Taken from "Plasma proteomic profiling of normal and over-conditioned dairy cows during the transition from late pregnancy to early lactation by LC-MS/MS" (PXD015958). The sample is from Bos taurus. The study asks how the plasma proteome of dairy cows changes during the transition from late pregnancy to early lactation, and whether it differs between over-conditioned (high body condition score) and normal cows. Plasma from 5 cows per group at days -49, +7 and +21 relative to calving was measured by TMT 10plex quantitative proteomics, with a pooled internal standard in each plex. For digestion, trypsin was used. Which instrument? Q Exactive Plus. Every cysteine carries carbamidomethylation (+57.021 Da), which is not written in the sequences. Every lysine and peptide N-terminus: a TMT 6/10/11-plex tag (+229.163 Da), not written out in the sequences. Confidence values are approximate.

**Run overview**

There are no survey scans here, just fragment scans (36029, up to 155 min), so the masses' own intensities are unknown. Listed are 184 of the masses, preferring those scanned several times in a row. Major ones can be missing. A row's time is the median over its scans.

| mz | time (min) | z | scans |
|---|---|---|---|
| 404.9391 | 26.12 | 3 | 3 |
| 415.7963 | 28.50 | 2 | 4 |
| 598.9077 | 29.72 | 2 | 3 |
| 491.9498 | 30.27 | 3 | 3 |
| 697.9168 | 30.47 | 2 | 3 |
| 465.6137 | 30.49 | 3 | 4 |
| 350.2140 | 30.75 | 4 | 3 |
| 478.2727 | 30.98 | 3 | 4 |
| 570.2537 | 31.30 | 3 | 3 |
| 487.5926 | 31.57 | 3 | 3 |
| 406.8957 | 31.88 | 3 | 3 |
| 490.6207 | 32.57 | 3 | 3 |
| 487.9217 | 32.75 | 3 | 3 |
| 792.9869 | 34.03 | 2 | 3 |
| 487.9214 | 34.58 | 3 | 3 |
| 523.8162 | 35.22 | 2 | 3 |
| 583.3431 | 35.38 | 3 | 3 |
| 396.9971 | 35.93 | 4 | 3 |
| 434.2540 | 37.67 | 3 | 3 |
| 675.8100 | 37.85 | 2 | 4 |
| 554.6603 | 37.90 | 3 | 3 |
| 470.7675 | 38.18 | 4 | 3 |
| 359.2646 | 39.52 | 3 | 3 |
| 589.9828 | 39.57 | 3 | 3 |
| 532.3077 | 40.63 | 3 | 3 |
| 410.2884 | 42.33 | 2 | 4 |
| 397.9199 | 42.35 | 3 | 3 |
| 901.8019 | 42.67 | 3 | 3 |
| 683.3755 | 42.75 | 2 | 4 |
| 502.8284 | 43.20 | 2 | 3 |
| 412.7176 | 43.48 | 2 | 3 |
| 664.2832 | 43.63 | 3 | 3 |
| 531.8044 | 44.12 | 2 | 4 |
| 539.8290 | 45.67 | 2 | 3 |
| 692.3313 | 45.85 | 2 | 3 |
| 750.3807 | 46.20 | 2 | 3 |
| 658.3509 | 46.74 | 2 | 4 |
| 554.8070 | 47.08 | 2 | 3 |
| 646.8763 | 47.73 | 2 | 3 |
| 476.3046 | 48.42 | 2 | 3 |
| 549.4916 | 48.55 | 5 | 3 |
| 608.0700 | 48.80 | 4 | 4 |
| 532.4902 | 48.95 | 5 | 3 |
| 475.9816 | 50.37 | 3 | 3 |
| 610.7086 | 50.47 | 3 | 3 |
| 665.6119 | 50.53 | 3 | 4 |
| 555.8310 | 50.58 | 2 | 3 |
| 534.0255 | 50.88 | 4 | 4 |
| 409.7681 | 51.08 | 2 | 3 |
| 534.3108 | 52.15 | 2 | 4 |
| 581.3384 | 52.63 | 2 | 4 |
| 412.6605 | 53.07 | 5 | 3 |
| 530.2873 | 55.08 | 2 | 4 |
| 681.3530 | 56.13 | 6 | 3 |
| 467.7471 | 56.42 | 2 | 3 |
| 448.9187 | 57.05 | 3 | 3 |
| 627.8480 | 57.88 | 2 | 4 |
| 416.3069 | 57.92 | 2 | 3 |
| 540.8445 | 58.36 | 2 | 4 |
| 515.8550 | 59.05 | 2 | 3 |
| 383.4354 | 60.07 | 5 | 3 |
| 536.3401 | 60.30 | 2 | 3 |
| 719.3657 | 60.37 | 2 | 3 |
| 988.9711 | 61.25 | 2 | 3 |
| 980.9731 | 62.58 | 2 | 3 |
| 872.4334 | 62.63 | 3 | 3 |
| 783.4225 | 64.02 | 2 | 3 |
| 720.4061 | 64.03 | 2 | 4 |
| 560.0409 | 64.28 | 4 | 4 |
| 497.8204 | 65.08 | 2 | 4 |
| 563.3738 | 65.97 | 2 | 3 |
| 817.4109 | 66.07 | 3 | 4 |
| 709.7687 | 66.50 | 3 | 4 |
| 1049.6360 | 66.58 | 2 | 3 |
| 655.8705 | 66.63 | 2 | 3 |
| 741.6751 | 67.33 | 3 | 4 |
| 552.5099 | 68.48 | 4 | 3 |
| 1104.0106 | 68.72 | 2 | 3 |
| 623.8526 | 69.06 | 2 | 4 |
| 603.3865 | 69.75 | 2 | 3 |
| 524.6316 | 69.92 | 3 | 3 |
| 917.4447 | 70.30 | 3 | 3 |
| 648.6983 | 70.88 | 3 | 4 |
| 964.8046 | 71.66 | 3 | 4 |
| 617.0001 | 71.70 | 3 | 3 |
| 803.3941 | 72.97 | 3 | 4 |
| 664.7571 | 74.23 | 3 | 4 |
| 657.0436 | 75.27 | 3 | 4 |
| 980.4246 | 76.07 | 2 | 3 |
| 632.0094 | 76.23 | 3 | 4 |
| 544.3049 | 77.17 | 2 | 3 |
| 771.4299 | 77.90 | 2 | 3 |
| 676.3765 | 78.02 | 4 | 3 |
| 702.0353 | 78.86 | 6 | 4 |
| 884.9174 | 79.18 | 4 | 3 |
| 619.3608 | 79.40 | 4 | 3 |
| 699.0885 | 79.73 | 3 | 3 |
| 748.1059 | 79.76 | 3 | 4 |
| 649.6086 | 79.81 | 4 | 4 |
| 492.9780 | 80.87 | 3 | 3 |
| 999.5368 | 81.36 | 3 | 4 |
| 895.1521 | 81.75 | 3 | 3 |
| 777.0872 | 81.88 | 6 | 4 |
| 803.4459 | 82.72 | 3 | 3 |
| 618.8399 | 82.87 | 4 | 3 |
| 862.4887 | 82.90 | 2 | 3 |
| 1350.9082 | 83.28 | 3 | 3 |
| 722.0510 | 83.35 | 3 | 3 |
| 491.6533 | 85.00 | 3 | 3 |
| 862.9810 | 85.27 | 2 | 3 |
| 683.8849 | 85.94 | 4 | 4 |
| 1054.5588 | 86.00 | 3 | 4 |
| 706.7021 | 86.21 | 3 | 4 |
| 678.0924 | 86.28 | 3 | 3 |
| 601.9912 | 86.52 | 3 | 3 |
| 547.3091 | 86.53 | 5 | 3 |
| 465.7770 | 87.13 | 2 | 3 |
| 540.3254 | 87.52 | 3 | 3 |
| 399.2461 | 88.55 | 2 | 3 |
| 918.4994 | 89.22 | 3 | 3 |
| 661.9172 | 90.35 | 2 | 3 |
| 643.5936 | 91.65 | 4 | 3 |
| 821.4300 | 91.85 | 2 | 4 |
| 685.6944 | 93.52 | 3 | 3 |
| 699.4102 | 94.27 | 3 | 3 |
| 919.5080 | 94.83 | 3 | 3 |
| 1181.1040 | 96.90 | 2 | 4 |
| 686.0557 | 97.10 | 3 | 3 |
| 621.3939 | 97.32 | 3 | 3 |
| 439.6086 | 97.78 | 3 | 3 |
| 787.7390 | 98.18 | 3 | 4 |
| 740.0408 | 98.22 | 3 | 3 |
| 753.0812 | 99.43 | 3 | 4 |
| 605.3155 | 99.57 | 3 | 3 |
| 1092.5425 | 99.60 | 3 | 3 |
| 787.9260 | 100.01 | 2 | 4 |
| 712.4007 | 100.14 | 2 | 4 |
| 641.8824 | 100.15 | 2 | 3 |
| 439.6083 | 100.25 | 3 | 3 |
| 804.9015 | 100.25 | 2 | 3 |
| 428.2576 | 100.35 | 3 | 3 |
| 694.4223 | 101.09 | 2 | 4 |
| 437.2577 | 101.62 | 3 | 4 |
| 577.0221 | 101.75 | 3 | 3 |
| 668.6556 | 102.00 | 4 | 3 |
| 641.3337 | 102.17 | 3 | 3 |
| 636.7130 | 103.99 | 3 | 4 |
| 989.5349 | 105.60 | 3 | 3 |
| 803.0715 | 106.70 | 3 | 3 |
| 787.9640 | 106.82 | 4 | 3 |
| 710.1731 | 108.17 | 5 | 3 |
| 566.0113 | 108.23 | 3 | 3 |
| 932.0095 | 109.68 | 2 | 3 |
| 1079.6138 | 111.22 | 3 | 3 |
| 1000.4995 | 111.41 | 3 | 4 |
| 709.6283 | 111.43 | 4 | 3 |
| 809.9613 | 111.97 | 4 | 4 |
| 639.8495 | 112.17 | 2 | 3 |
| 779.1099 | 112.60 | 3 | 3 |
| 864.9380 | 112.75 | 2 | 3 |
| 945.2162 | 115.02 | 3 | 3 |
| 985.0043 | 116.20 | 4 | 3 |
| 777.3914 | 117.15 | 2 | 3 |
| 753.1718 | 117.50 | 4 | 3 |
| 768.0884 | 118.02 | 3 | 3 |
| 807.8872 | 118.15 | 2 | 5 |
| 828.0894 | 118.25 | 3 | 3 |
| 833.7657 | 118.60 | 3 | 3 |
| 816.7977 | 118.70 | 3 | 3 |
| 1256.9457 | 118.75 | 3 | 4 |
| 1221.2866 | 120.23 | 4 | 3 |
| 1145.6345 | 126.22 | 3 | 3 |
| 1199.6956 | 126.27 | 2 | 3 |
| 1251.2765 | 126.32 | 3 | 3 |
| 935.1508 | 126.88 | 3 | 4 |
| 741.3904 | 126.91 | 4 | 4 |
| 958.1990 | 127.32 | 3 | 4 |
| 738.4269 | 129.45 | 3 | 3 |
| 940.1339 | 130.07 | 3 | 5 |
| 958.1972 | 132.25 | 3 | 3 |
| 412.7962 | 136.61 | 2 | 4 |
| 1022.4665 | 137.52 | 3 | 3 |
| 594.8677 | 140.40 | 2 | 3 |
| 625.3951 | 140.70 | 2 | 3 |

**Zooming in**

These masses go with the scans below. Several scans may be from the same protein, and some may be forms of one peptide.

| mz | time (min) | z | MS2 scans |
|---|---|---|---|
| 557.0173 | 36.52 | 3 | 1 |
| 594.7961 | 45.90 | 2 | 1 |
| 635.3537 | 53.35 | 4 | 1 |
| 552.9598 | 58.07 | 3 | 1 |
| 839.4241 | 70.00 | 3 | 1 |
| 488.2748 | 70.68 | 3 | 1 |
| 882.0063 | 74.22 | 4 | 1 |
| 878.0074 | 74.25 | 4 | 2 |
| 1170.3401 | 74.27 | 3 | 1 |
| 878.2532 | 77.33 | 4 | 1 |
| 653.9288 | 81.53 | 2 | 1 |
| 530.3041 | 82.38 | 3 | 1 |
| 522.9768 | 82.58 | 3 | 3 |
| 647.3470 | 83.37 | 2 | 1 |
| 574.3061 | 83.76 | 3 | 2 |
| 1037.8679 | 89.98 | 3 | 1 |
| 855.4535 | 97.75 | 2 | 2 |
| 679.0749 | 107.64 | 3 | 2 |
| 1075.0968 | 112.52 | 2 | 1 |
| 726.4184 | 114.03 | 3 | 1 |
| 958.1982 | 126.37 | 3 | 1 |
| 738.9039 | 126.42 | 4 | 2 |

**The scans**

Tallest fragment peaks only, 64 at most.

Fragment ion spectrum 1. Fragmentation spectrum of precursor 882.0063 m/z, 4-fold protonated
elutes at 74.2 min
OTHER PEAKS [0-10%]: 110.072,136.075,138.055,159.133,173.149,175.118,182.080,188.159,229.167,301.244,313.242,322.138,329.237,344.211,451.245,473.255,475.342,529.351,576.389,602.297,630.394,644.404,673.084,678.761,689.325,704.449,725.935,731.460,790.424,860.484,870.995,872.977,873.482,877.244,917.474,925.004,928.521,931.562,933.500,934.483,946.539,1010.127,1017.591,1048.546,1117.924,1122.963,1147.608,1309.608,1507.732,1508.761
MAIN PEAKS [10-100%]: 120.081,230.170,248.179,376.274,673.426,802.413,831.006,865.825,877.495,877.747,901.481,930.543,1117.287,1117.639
Peak labels: 120.08 -> imm. F; 136.08 -> imm. Y; 230.17 -> cleaved tag; 344.21 -> b1; 376.27 -> y1; 473.26 -> b2; 475.34 -> y2; 576.39 -> y3; 602.30 -> b3; 644.40 -> y7++; 678.76 -> y11+++; 689.33 -> b4; 704.45 -> y4; 725.94 -> y8++; 731.46 -> internal-IYKP; 802.41 -> b5; 865.83 -> b16+++; 873.48 -> a6; 877.50 -> precursor-H2O++++; 877.75 -> precursor-NH3++++; 901.48 -> b6; 925.00 -> b12++; 930.54 -> y6; 1048.55 -> b7; 1147.61 -> b8
Match: NEESLVFVQTDKP(ox)IYKPEQTVK
Est. probability: 50%
Protein: Alpha-2-macroglobulin (A2M, Q7SIH1), if the peptide is right

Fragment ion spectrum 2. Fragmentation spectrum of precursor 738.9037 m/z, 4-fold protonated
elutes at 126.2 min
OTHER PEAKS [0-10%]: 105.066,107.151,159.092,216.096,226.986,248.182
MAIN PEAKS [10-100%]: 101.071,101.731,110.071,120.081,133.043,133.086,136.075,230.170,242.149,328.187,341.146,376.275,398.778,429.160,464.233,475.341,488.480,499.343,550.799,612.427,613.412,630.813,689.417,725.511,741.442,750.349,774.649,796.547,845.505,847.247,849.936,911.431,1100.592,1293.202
Peak labels: nothing assigned
Match: not identified

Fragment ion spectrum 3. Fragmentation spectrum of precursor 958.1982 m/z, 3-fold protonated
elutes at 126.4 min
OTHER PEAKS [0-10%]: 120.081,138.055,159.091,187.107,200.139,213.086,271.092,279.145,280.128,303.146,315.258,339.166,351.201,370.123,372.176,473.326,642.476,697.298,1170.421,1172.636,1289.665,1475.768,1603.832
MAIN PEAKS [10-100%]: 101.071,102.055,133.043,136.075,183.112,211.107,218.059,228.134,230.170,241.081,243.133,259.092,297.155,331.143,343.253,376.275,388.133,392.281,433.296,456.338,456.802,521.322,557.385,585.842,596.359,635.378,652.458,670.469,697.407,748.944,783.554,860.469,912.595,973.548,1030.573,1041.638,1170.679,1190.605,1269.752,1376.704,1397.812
Peak labels: 101.07 -> imm. Q; 102.06 -> imm. E; 133.04 -> imm. C(cam); 136.08 -> imm. Y; 187.11 -> internal-VS; 200.14 -> internal-VQ-CO; 218.06 -> internal-CG; 228.13 -> internal-VQ; 230.17 -> cleaved tag; 241.08 -> internal-EE-H2O; 243.13 -> internal-LE; 259.09 -> internal-EE; 315.26 -> a1; 331.14 -> internal-CGL; 343.25 -> b1; 370.12 -> internal-EEE-H2O; 372.18 -> internal-LEE; 376.28 -> y1; 388.13 -> internal-EEE; 433.30 -> y2; 456.34 -> b2; 557.39 -> b3; 596.36 -> y3; 642.48 -> a4; 652.46 -> b4-H2O; 670.47 -> b4; 697.41 -> y4; 783.55 -> b5; 860.47 -> y5; 912.60 -> b6; 973.55 -> y6; 1030.57 -> y7; 1041.64 -> b7; 1170.68 -> b8; 1190.61 -> y8; 1269.75 -> b9; 1289.67 -> y9; 1376.70 -> y10; 1397.81 -> b10; 1475.77 -> y11; 1603.83 -> y12
Match: IITILEEEVQVSVCGLYTYGK
Est. probability: 99%
Protein: Alpha-2-macroglobulin (A2M, Q7SIH1)

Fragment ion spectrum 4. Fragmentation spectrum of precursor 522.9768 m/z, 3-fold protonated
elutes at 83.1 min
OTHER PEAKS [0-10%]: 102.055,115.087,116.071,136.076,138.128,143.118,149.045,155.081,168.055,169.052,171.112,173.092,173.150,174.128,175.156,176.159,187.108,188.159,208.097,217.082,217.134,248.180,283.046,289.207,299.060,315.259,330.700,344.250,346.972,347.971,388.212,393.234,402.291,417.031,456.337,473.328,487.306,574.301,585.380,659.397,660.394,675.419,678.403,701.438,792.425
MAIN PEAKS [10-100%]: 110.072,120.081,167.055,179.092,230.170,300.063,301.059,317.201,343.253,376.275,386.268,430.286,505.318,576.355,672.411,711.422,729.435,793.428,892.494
Peak labels: 102.06 -> imm. E; 120.08 -> imm. F; 143.12 -> internal-VA-CO; 171.11 -> internal-VA; 217.08 -> internal-TD; 230.17 -> cleaved tag; 289.21 -> a1; 317.20 -> b1; 376.28 -> y1; 402.29 -> a2; 430.29 -> b2; 487.31 -> y2-H2O; 505.32 -> y2; 576.36 -> y3; 660.39 -> b4-H2O; 675.42 -> y4; 678.40 -> b4; 793.43 -> b5; 892.49 -> b6
Match: SLFTDVVAEK
Est. probability: 99%
Protein: Alpha-2-macroglobulin (A2M, Q7SIH1)

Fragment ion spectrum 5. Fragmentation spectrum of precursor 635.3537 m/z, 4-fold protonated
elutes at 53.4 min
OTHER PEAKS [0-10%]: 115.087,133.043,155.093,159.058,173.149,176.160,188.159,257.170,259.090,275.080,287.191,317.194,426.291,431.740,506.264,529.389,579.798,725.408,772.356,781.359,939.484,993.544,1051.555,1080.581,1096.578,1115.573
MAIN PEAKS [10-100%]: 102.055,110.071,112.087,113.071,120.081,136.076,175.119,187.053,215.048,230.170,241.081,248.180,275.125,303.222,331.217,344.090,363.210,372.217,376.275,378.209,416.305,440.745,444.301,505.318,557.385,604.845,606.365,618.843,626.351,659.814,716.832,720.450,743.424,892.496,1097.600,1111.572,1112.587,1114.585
Peak labels: 110.07 -> imm. H; 112.09 -> imm. R-NH3; 120.08 -> imm. F; 136.08 -> imm. Y; 175.12 -> y1; 230.17 -> cleaved tag; 287.19 -> b1; 426.29 -> y3-H2O; 444.30 -> y3; 505.32 -> b5++; 606.37 -> b7++; 1115.57 -> b15-H2O++
Match: GIKHDTTSYSFHMQRIR at M+3
Est. probability: 15%
Lower-ranked matches: TILPHDPTADVFVTPAEEK (confidence 15%)
Different peptides fit this precursor.
Protein: BTB/POZ domain-containing protein 16 (BTBD16, A0AAA9TQJ5), if the peptide is right

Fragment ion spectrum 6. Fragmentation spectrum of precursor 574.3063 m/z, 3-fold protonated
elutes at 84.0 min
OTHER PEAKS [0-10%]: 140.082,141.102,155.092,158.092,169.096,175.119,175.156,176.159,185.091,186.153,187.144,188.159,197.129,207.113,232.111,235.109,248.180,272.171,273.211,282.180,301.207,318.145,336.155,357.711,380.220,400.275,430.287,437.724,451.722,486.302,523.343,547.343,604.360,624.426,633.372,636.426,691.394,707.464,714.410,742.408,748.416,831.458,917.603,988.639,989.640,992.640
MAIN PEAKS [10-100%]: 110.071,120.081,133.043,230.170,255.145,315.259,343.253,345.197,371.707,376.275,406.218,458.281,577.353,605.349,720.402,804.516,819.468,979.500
Peak labels: 110.07 -> imm. H; 120.08 -> imm. F; 133.04 -> imm. C(cam); 158.09 -> y1-NH3; 175.12 -> y1; 207.11 -> internal-SF-CO; 230.17 -> cleaved tag; 235.11 -> internal-SF; 255.15 -> y2-NH3; 272.17 -> y2; 318.15 -> internal-SFT-H2O; 336.16 -> internal-SFT; 345.20 -> b1; 371.71 -> b4++; 430.29 -> a2; 451.72 -> b5++; 458.28 -> b2; 486.30 -> y4; 577.35 -> a3; 605.35 -> b3; 633.37 -> y5; 714.41 -> a4; 720.40 -> y6; 742.41 -> b4; 819.47 -> y7; 979.50 -> y8
Match: DLFHCVSFTLPR
Est. probability: 99%
Protein: Alpha-2-macroglobulin (A2M, Q7SIH1)

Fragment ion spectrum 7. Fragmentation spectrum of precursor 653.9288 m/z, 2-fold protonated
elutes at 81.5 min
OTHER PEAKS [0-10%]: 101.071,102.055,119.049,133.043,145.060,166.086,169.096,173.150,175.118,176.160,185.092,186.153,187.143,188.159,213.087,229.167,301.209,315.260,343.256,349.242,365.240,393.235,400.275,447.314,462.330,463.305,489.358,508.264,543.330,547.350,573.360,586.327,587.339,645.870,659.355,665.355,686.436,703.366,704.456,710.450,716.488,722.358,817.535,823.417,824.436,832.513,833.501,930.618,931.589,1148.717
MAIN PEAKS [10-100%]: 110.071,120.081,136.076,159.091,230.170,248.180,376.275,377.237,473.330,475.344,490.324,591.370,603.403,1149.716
Peak labels: 101.07 -> imm. Q; 120.08 -> imm. F; 230.17 -> cleaved tag; 349.24 -> a1; 376.28 -> y1; 377.24 -> b1; 462.33 -> a2; 475.34 -> y2; 490.32 -> b2; 573.36 -> b3-H2O; 591.37 -> b3; 603.40 -> y3; 704.46 -> b4; 716.49 -> y4; 817.54 -> y5; 832.51 -> b5; 930.62 -> y6; 931.59 -> b6
Match: FLTIQVK
Est. probability: 99%
Protein: Alpha-2-macroglobulin (A2M, Q7SIH1)

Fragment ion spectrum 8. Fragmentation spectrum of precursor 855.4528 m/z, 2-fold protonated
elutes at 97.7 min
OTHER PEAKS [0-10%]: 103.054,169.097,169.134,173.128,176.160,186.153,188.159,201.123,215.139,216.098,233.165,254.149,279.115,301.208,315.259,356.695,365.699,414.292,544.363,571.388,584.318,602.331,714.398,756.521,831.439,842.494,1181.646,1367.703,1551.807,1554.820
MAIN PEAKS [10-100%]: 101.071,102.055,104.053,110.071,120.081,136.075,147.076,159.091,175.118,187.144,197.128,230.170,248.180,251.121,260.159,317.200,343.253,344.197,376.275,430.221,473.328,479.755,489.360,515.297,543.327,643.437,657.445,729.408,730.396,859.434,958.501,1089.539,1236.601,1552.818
Peak labels: 101.07 -> imm. Q; 102.06 -> imm. E; 104.05 -> imm. M; 120.08 -> imm. F; 147.08 -> y1; 230.17 -> cleaved tag; 260.16 -> y2; 317.20 -> b1; 515.30 -> b3; 584.32 -> b4-H2O; 602.33 -> b4; 730.40 -> b5; 831.44 -> a6; 859.43 -> b6; 958.50 -> b7; 1089.54 -> b8; 1236.60 -> b9
Match: SPTSQEVMFLTIQ
Est. probability: 99%
Protein: Alpha-2-macroglobulin (A2M, Q7SIH1)

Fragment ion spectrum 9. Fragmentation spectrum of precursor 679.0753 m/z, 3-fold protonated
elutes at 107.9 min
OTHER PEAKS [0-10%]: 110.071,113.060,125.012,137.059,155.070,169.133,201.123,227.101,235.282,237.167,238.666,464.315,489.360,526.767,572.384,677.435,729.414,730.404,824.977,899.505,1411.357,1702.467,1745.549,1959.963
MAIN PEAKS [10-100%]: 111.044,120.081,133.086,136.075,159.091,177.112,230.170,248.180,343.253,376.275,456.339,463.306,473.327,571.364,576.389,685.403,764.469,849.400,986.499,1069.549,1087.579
Peak labels: 120.08 -> imm. F; 230.17 -> cleaved tag; 343.25 -> b1; 376.28 -> y1; 456.34 -> b2; 463.31 -> y2; 571.36 -> b3
Match: LIDIGVAGFRIDASK at M+2
Est. probability: 50%
Protein: Alpha-amylase (AMY2A, Q3MHH8), if the peptide is right

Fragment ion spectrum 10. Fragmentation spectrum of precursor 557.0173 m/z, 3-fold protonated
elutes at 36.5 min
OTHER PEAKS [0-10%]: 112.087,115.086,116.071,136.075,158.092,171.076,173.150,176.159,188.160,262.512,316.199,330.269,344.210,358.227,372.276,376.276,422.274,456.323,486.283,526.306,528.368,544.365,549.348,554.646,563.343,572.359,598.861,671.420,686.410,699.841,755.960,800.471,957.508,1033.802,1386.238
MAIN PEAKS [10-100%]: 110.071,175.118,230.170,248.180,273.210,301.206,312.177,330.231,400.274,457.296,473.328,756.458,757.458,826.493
Peak labels: 230.17 -> cleaved tag; 330.23 -> a1; 358.23 -> b1; 376.28 -> y1; 422.27 -> b3++; 473.33 -> y2; 486.28 -> b2; 544.37 -> y3; 563.34 -> b6++; 598.86 -> b7++; 826.49 -> y6
Match: QQKPGQAPK
Est. probability: 99%
Protein: Ig-like domain-containing protein (A0ABI0P604)

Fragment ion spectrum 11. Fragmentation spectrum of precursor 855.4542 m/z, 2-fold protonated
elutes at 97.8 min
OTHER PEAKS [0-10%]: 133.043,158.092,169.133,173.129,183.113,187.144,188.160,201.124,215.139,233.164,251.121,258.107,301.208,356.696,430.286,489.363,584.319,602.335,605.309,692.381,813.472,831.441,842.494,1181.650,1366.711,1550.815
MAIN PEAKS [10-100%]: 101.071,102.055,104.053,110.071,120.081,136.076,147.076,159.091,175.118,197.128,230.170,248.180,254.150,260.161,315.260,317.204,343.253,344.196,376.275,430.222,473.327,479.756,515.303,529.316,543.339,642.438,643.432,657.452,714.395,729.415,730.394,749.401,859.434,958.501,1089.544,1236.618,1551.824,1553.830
The same precursor as scan 8 and at about the same time. Shared peaks include scan 8's b4, b5, b6, b7, b8, b9, y1 and y2.
Peak labels: 101.07 -> imm. Q; 102.06 -> imm. E; 104.05 -> imm. M; 120.08 -> imm. F; 147.08 -> y1; 230.17 -> cleaved tag; 260.16 -> y2; 317.20 -> b1; 515.30 -> b3; 584.32 -> b4-H2O; 602.34 -> b4; 730.39 -> b5; 831.44 -> a6; 859.43 -> b6; 958.50 -> b7; 1089.54 -> b8; 1236.62 -> b9
Match: SPTSQEVMFLTIQ
Est. probability: 99%
Protein: Alpha-2-macroglobulin (A2M, Q7SIH1)

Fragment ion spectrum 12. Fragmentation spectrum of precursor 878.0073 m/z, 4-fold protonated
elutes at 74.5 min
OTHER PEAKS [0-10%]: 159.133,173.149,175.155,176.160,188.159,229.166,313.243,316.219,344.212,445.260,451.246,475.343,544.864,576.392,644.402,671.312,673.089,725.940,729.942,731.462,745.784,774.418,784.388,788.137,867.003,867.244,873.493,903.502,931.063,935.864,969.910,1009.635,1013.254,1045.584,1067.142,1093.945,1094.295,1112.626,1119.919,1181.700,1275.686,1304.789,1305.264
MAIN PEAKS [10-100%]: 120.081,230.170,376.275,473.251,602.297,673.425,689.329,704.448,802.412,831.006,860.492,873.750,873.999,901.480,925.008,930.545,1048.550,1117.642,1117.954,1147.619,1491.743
Peak labels: 120.08 -> imm. F; 230.17 -> cleaved tag; 316.22 -> a1; 344.21 -> b1; 376.28 -> y1; 445.26 -> a2; 473.25 -> b2; 475.34 -> y2; 576.39 -> y3; 602.30 -> b3; 644.40 -> y7++; 671.31 -> b4-H2O; 673.43 -> y11+++; 689.33 -> b4; 704.45 -> y4; 725.94 -> y8++; 731.46 -> internal-KPIY; 774.42 -> a5; 788.14 -> y14+++; 802.41 -> b5; 831.01 -> y10++; 860.49 -> b16+++; 873.49 -> a6; 873.75 -> precursor-NH3++++; 874.00 -> precursor-NH3++++ isotope; 901.48 -> b6; 925.01 -> b12++; 930.55 -> y6; 935.86 -> b18+++; 969.91 -> y19+++; 1009.64 -> y11++; 1048.55 -> b7; 1067.14 -> y12++; 1147.62 -> b8; 1181.70 -> y14++; 1275.69 -> b9; 1491.74 -> b11
Match: NEESLVFVQTDKPIYKPEQTVK
Est. probability: 99%
Protein: Alpha-2-macroglobulin (A2M, Q7SIH1)

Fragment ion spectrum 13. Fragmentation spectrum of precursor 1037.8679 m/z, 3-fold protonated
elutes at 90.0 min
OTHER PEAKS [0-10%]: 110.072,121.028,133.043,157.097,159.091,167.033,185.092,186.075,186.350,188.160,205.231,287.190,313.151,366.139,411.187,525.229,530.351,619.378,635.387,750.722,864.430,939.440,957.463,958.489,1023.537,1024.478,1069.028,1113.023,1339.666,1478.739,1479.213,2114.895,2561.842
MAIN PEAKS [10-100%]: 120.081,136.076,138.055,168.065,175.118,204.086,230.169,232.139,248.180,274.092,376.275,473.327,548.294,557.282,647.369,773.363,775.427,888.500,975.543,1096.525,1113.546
Peak labels: 120.08 -> imm. F; 157.10 -> internal-GV; 159.09 -> imm. W; 175.12 -> y1; 185.09 -> internal-SP; 230.17 -> cleaved tag; 287.19 -> b1; 411.19 -> internal-PPSE; 525.23 -> internal-PPSEN; 548.29 -> b4; 557.28 -> y8++; 619.38 -> a5; 647.37 -> b5; 773.36 -> y5; 775.43 -> b6; 888.50 -> b7; 975.54 -> b8; 1069.03 -> y18++; 1096.53 -> y8-NH3; 1113.55 -> y8; 1339.67 -> y24++
Match: GFGGVQISPPSENAVITDPSRPWWER
Est. probability: 90%
Protein: Alpha-amylase (AMY2A, Q3MHH8)

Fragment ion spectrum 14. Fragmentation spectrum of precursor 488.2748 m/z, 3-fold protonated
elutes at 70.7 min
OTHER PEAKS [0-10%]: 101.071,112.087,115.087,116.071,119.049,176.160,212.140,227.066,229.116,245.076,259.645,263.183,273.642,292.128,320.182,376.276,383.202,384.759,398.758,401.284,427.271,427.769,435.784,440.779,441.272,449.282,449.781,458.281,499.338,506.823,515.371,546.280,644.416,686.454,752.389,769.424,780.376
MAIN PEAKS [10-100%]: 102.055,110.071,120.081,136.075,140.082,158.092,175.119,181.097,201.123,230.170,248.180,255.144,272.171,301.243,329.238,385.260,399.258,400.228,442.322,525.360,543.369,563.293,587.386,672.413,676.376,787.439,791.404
Peak labels: 101.07 -> imm. Q; 102.06 -> imm. E; 112.09 -> imm. R-NH3; 136.08 -> imm. Y; 158.09 -> y1-NH3; 175.12 -> y1; 201.12 -> internal-DI-CO; 227.07 -> internal-ED-H2O; 229.12 -> internal-DI; 230.17 -> cleaved tag; 245.08 -> internal-ED; 255.14 -> y2-NH3; 272.17 -> y2; 292.13 -> internal-YQ; 301.24 -> a1; 329.24 -> b1; 383.20 -> y3-NH3; 400.23 -> y3; 442.32 -> b2; 515.37 -> a3; 525.36 -> b3-H2O; 543.37 -> b3; 563.29 -> y4; 644.42 -> a4; 672.41 -> b4; 676.38 -> y5; 769.42 -> b5-H2O; 787.44 -> b5; 791.40 -> y6
Match: VLTEDIYQPR
Est. probability: 99%
Protein: a variant or close relative of Alpha-2-macroglobulin (A2M, Q7SIH1)

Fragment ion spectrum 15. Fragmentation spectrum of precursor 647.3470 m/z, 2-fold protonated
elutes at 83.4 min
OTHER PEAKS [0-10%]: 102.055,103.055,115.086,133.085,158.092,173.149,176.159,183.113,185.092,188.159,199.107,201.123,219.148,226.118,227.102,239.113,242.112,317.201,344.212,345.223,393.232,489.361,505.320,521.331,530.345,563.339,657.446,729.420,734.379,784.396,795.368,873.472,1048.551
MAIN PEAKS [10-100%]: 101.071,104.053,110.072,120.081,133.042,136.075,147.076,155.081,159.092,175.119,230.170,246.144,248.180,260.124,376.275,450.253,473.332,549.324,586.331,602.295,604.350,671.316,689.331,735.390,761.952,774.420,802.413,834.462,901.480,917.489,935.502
Against scan 12, this peptide measures about 2215.32 Da lighter. Shared peaks include scan 12's b1, b3, b4, b5, b6 and b7.
Peak labels: 101.07 -> imm. Q; 102.06 -> imm. E; 120.08 -> imm. F; 147.08 -> y1; 230.17 -> cleaved tag; 246.14 -> y2; 344.21 -> b1; 602.30 -> b3; 671.32 -> b4-H2O; 689.33 -> b4; 774.42 -> a5; 784.40 -> b5-H2O; 802.41 -> b5; 901.48 -> b6; 1048.55 -> b7
Match: NEESLVFVQ
Est. probability: 99%
Protein: Alpha-2-macroglobulin (A2M, Q7SIH1)

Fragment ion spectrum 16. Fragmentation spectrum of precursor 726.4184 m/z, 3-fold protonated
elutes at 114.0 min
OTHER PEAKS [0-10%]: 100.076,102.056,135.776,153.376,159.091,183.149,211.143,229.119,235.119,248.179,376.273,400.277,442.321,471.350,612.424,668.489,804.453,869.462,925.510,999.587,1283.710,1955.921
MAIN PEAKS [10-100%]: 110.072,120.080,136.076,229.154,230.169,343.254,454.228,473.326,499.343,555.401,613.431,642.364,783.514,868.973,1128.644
Peak labels: 102.06 -> imm. E; 110.07 -> imm. H; 120.08 -> imm. F; 211.14 -> y2-H2O; 229.12 -> internal-LD; 229.15 -> y2; 230.17 -> cleaved tag; 235.12 -> internal-HP; 343.25 -> b1; 442.32 -> b2; 454.23 -> internal-PLNE; 555.40 -> b3; 642.36 -> b9++; 668.49 -> b4; 783.51 -> b5; 804.45 -> b12++; 868.97 -> b13++; 925.51 -> b14++; 999.59 -> b7; 1128.64 -> b8-H2O; 1283.71 -> b9
Match: IVLLDESFHPLNELVPL
Est. probability: 99%
Protein: Alpha-2-macroglobulin (A2M, Q7SIH1)

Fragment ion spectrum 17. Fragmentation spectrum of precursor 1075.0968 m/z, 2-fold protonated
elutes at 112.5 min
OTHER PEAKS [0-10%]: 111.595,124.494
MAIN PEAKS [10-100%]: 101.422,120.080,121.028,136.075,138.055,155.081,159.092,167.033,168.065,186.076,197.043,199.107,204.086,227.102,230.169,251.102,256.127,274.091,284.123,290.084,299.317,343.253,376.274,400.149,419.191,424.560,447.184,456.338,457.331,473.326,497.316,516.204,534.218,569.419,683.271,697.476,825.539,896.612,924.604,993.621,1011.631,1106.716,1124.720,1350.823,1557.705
Peak labels: nothing assigned
Match: none found

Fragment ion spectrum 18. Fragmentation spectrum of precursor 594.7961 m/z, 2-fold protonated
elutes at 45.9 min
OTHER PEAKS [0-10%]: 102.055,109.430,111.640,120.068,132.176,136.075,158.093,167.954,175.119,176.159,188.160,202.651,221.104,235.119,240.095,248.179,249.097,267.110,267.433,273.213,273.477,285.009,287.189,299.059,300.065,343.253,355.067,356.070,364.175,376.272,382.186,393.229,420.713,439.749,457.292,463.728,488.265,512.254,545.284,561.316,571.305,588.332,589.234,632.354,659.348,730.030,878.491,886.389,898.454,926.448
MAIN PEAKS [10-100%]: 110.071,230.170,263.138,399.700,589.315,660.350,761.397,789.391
Peak labels: 102.06 -> imm. E; 110.07 -> imm. H; 230.17 -> cleaved tag; 235.12 -> internal-HP; 249.10 -> internal-EH-H2O; 263.14 -> y2; 267.11 -> internal-EH; 287.19 -> b1; 382.19 -> y3-H2O; 463.73 -> b8++; 488.27 -> b4; 512.25 -> b9++; 561.32 -> a5; 571.31 -> b5-H2O; 589.32 -> b5; 632.35 -> a6; 660.35 -> b6; 761.40 -> a7; 789.39 -> b7; 898.45 -> a8; 926.45 -> b8
Match: GSGGTAEHPF
Est. probability: 99%
Protein: Alpha-2-macroglobulin (A2M, Q7SIH1)

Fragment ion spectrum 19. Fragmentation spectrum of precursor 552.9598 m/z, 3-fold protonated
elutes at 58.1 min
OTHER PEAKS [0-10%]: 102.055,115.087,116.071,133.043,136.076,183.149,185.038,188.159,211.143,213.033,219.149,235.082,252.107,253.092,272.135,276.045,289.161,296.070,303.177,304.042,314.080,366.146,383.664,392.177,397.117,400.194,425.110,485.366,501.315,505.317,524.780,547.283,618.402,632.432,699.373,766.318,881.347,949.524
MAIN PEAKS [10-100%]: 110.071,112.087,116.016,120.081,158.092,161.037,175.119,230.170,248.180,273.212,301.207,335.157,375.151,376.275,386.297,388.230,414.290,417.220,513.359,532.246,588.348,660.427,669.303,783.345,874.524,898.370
Peak labels: 110.07 -> imm. H; 112.09 -> imm. R-NH3; 120.08 -> imm. F; 158.09 -> y1-NH3; 175.12 -> y1; 230.17 -> cleaved tag; 252.11 -> internal-NH; 253.09 -> internal-HD; 273.21 -> a1; 301.21 -> b1; 303.18 -> y2; 335.16 -> y5++; 383.66 -> y6-NH3++; 386.30 -> a2; 392.18 -> y6++; 400.19 -> y3-NH3; 414.29 -> b2; 417.22 -> y3; 485.37 -> a3; 513.36 -> b3; 532.25 -> y4; 547.28 -> precursor-NH3+++; 632.43 -> a4; 660.43 -> b4; 669.30 -> y5; 766.32 -> y6-NH3; 783.35 -> y6; 874.52 -> b6; 881.35 -> y7-NH3; 898.37 -> y7
Match: ALVFVDNHDNQR
Est. probability: 99%
Protein: Alpha-amylase (AMY2A, Q3MHH8)

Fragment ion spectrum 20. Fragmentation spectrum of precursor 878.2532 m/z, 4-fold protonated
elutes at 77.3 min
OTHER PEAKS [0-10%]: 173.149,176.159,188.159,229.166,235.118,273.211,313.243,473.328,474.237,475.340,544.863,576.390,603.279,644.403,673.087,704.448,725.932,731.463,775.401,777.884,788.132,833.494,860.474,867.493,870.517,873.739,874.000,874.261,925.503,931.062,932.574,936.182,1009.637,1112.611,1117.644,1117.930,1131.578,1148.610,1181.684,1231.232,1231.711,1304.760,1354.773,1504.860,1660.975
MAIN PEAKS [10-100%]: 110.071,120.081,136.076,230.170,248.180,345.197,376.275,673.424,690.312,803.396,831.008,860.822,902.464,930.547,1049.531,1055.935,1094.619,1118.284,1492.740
Compared with scan 12, the neutral mass is about 0.98 Da heavier. Recurring here: scan 12's y6, y7++, y8++, y10++, y11++, y11+++, y14++ and y14+++. Shifted by that mass: that scan's b1 to 345.20, b2 to 474.24, b3 to 603.28, b4 to 690.31, b5 to 803.40.
Peak labels: 120.08 -> imm. F; 136.08 -> imm. Y; 230.17 -> cleaved tag; 345.20 -> b1; 376.28 -> y1; 474.24 -> b2; 475.34 -> y2; 576.39 -> y3; 603.28 -> b3; 644.40 -> y7++; 673.42 -> y11+++; 690.31 -> b4; 704.45 -> y4; 725.93 -> y8++; 731.46 -> internal-KPIY; 775.40 -> a5; 788.13 -> y14+++; 803.40 -> b5; 831.01 -> y10++; 833.49 -> y5; 860.82 -> b16+++; 873.74 -> precursor-H2O++++; 874.00 -> precursor-NH3++++; 902.46 -> b6; 925.50 -> b12++; 930.55 -> y6; 936.18 -> b18+++; 1009.64 -> y11++; 1049.53 -> b7; 1055.94 -> y21+++; 1131.58 -> b8-NH3; 1148.61 -> b8; 1181.68 -> y14++; 1231.23 -> y15++; 1304.76 -> y16++; 1492.74 -> b11; 1660.98 -> y10
Match: N(deam)EESLVFVQTDKPIYKPEQTVK
Est. probability: 99%
Protein: Alpha-2-macroglobulin (A2M, Q7SIH1)

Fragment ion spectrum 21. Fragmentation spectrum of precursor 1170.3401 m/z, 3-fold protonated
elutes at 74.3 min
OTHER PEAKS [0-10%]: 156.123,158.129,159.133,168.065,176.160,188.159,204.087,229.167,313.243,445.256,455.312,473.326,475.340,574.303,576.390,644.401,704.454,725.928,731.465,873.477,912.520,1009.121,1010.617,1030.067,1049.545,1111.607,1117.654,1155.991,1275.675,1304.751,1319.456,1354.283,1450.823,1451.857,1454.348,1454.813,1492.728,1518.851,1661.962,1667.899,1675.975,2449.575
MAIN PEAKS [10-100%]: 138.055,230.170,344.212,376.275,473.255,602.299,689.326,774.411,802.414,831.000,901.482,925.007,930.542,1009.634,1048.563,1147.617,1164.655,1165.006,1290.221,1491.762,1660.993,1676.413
The same neutral mass as scan 12, at another charge and at about the same time. The peaks in common include that scan's y2, y3, y4, y6, y7++, y8++, y10++ and y11++.
Peak labels: 230.17 -> cleaved tag; 344.21 -> b1; 376.28 -> y1; 445.26 -> a2; 473.26 -> b2; 475.34 -> y2; 574.30 -> a3; 576.39 -> y3; 602.30 -> b3; 644.40 -> y7++; 689.33 -> b4; 704.45 -> y4; 725.93 -> y8++; 731.47 -> internal-KPIY; 774.41 -> a5; 802.41 -> b5; 831.00 -> y10++; 901.48 -> b6; 912.52 -> y6-H2O; 925.01 -> b12++; 930.54 -> y6; 1009.63 -> y11++; 1030.07 -> b14++; 1048.56 -> b7; 1111.61 -> b15++; 1117.65 -> y13++; 1147.62 -> b8; 1164.66 -> precursor-NH3+++; 1275.68 -> b9; 1290.22 -> b16++; 1304.75 -> y16++; 1354.28 -> y17++; 1454.35 -> y19++; 1491.76 -> b11; 1660.99 -> y10
Match: NEESLVFVQTDKPIYKPEQTVK
Est. probability: 99%
Protein: Alpha-2-macroglobulin (A2M, Q7SIH1)

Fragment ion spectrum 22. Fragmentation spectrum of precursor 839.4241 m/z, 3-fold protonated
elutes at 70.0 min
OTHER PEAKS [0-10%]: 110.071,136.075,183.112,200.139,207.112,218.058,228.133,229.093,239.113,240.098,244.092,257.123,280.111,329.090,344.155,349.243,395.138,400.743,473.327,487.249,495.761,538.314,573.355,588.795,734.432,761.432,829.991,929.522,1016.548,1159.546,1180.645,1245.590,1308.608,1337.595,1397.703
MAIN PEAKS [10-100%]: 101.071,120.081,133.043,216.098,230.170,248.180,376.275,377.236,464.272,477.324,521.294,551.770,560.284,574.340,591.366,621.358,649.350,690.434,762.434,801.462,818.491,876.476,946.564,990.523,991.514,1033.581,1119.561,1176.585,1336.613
Peak labels: 101.07 -> imm. Q; 120.08 -> imm. F; 133.04 -> imm. C(cam); 200.14 -> internal-LN-CO; 216.10 -> internal-SQ; 218.06 -> internal-GC; 228.13 -> internal-LN; 229.09 -> internal-NN; 230.17 -> cleaved tag; 244.09 -> internal-NE; 257.12 -> internal-QQ; 344.16 -> internal-SQQ; 349.24 -> a1; 376.28 -> y1; 377.24 -> b1; 395.14 -> internal-CFS; 400.74 -> y5-H2O++; 464.27 -> b2; 477.32 -> y2; 521.29 -> b3; 573.36 -> y3-H2O; 574.34 -> y3-NH3; 591.37 -> y3; 621.36 -> a4; 649.35 -> b4; 690.43 -> y4; 762.43 -> b5; 801.46 -> y5-NH3; 818.49 -> y5; 876.48 -> b6; 929.52 -> y6-NH3; 990.52 -> b7; 1016.55 -> y7-NH3; 1033.58 -> y7; 1119.56 -> b8; 1159.55 -> b9-NH3; 1176.59 -> b9; 1180.65 -> y8; 1336.61 -> b10; 1397.70 -> y10
Match: FSGQLNNEGCFSQQVNTK
Est. probability: 99%
Protein: a variant or close relative of Alpha-2-macroglobulin (A2M, Q7SIH1)

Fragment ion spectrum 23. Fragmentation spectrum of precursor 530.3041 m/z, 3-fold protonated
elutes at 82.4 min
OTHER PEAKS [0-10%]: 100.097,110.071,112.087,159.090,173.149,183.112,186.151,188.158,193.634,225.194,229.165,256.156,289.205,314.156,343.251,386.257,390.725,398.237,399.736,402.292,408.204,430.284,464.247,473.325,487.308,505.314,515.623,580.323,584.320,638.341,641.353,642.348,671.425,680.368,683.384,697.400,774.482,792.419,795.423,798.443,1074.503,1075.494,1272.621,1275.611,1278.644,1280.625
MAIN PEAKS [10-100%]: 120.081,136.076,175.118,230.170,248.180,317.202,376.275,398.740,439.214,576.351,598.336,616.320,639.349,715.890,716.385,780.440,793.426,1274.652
Peak labels: nothing assigned
Match: none found

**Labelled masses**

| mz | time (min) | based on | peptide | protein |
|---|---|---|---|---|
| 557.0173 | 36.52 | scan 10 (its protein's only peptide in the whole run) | QQKPGQAPK | Ig-like domain-containing protein (A0ABI0P604) (rests on one peptide) |
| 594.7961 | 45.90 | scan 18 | GSGGTAEHPF | A2M |
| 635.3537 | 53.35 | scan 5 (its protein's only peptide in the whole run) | GIKHDTTSYSFHMQRIR at M+3 (only a guess) | BTBD16, if the peptide is right (rests on one peptide) |
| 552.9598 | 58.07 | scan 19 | ALVFVDNHDNQR | AMY2A |
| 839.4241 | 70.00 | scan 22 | FSGQLNNEGCFSQQVNTK | a variant or close relative of A2M |
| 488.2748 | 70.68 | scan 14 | VLTEDIYQPR | a variant or close relative of A2M |
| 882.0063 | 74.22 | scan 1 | NEESLVFVQTDKP(ox)IYKPEQTVK (only a guess) | A2M, if the peptide is right |
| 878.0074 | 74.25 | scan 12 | NEESLVFVQTDKPIYKPEQTVK | A2M |
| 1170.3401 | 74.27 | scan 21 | NEESLVFVQTDKPIYKPEQTVK | A2M |
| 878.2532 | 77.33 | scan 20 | N(deam)EESLVFVQTDKPIYKPEQTVK | A2M |
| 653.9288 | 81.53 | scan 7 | FLTIQVK | A2M |
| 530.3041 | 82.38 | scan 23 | unknown | - |
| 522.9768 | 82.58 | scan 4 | SLFTDVVAEK | A2M |
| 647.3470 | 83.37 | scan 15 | NEESLVFVQ | A2M |
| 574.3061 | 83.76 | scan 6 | DLFHCVSFTLPR | A2M |
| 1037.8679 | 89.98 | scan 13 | GFGGVQISPPSENAVITDPSRPWWER | AMY2A |
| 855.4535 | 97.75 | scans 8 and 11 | SPTSQEVMFLTIQ | A2M |
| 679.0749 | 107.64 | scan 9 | LIDIGVAGFRIDASK at M+2 (uncertain) | AMY2A, if the peptide is right |
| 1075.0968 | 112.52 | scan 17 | unknown | - |
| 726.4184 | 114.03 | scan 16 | IVLLDESFHPLNELVPL | A2M |
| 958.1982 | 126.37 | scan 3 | IITILEEEVQVSVCGLYTYGK | A2M |
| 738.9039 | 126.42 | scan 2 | unknown | - |

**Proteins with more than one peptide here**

- Scans 3, 4, 6, 7, 8, 11, 12, 14, 15, 16, 18, 20, 21 and 22: 11 peptides of Alpha-2-macroglobulin (A2M, Q7SIH1) or of its close relatives. Scan 1 may belong here too.
- Scans 13 and 19: 2 peptides of Alpha-amylase (AMY2A, Q3MHH8). These scans cover residues 51-76 and 307-318 of its 511 residues. Scan 9 may belong here too.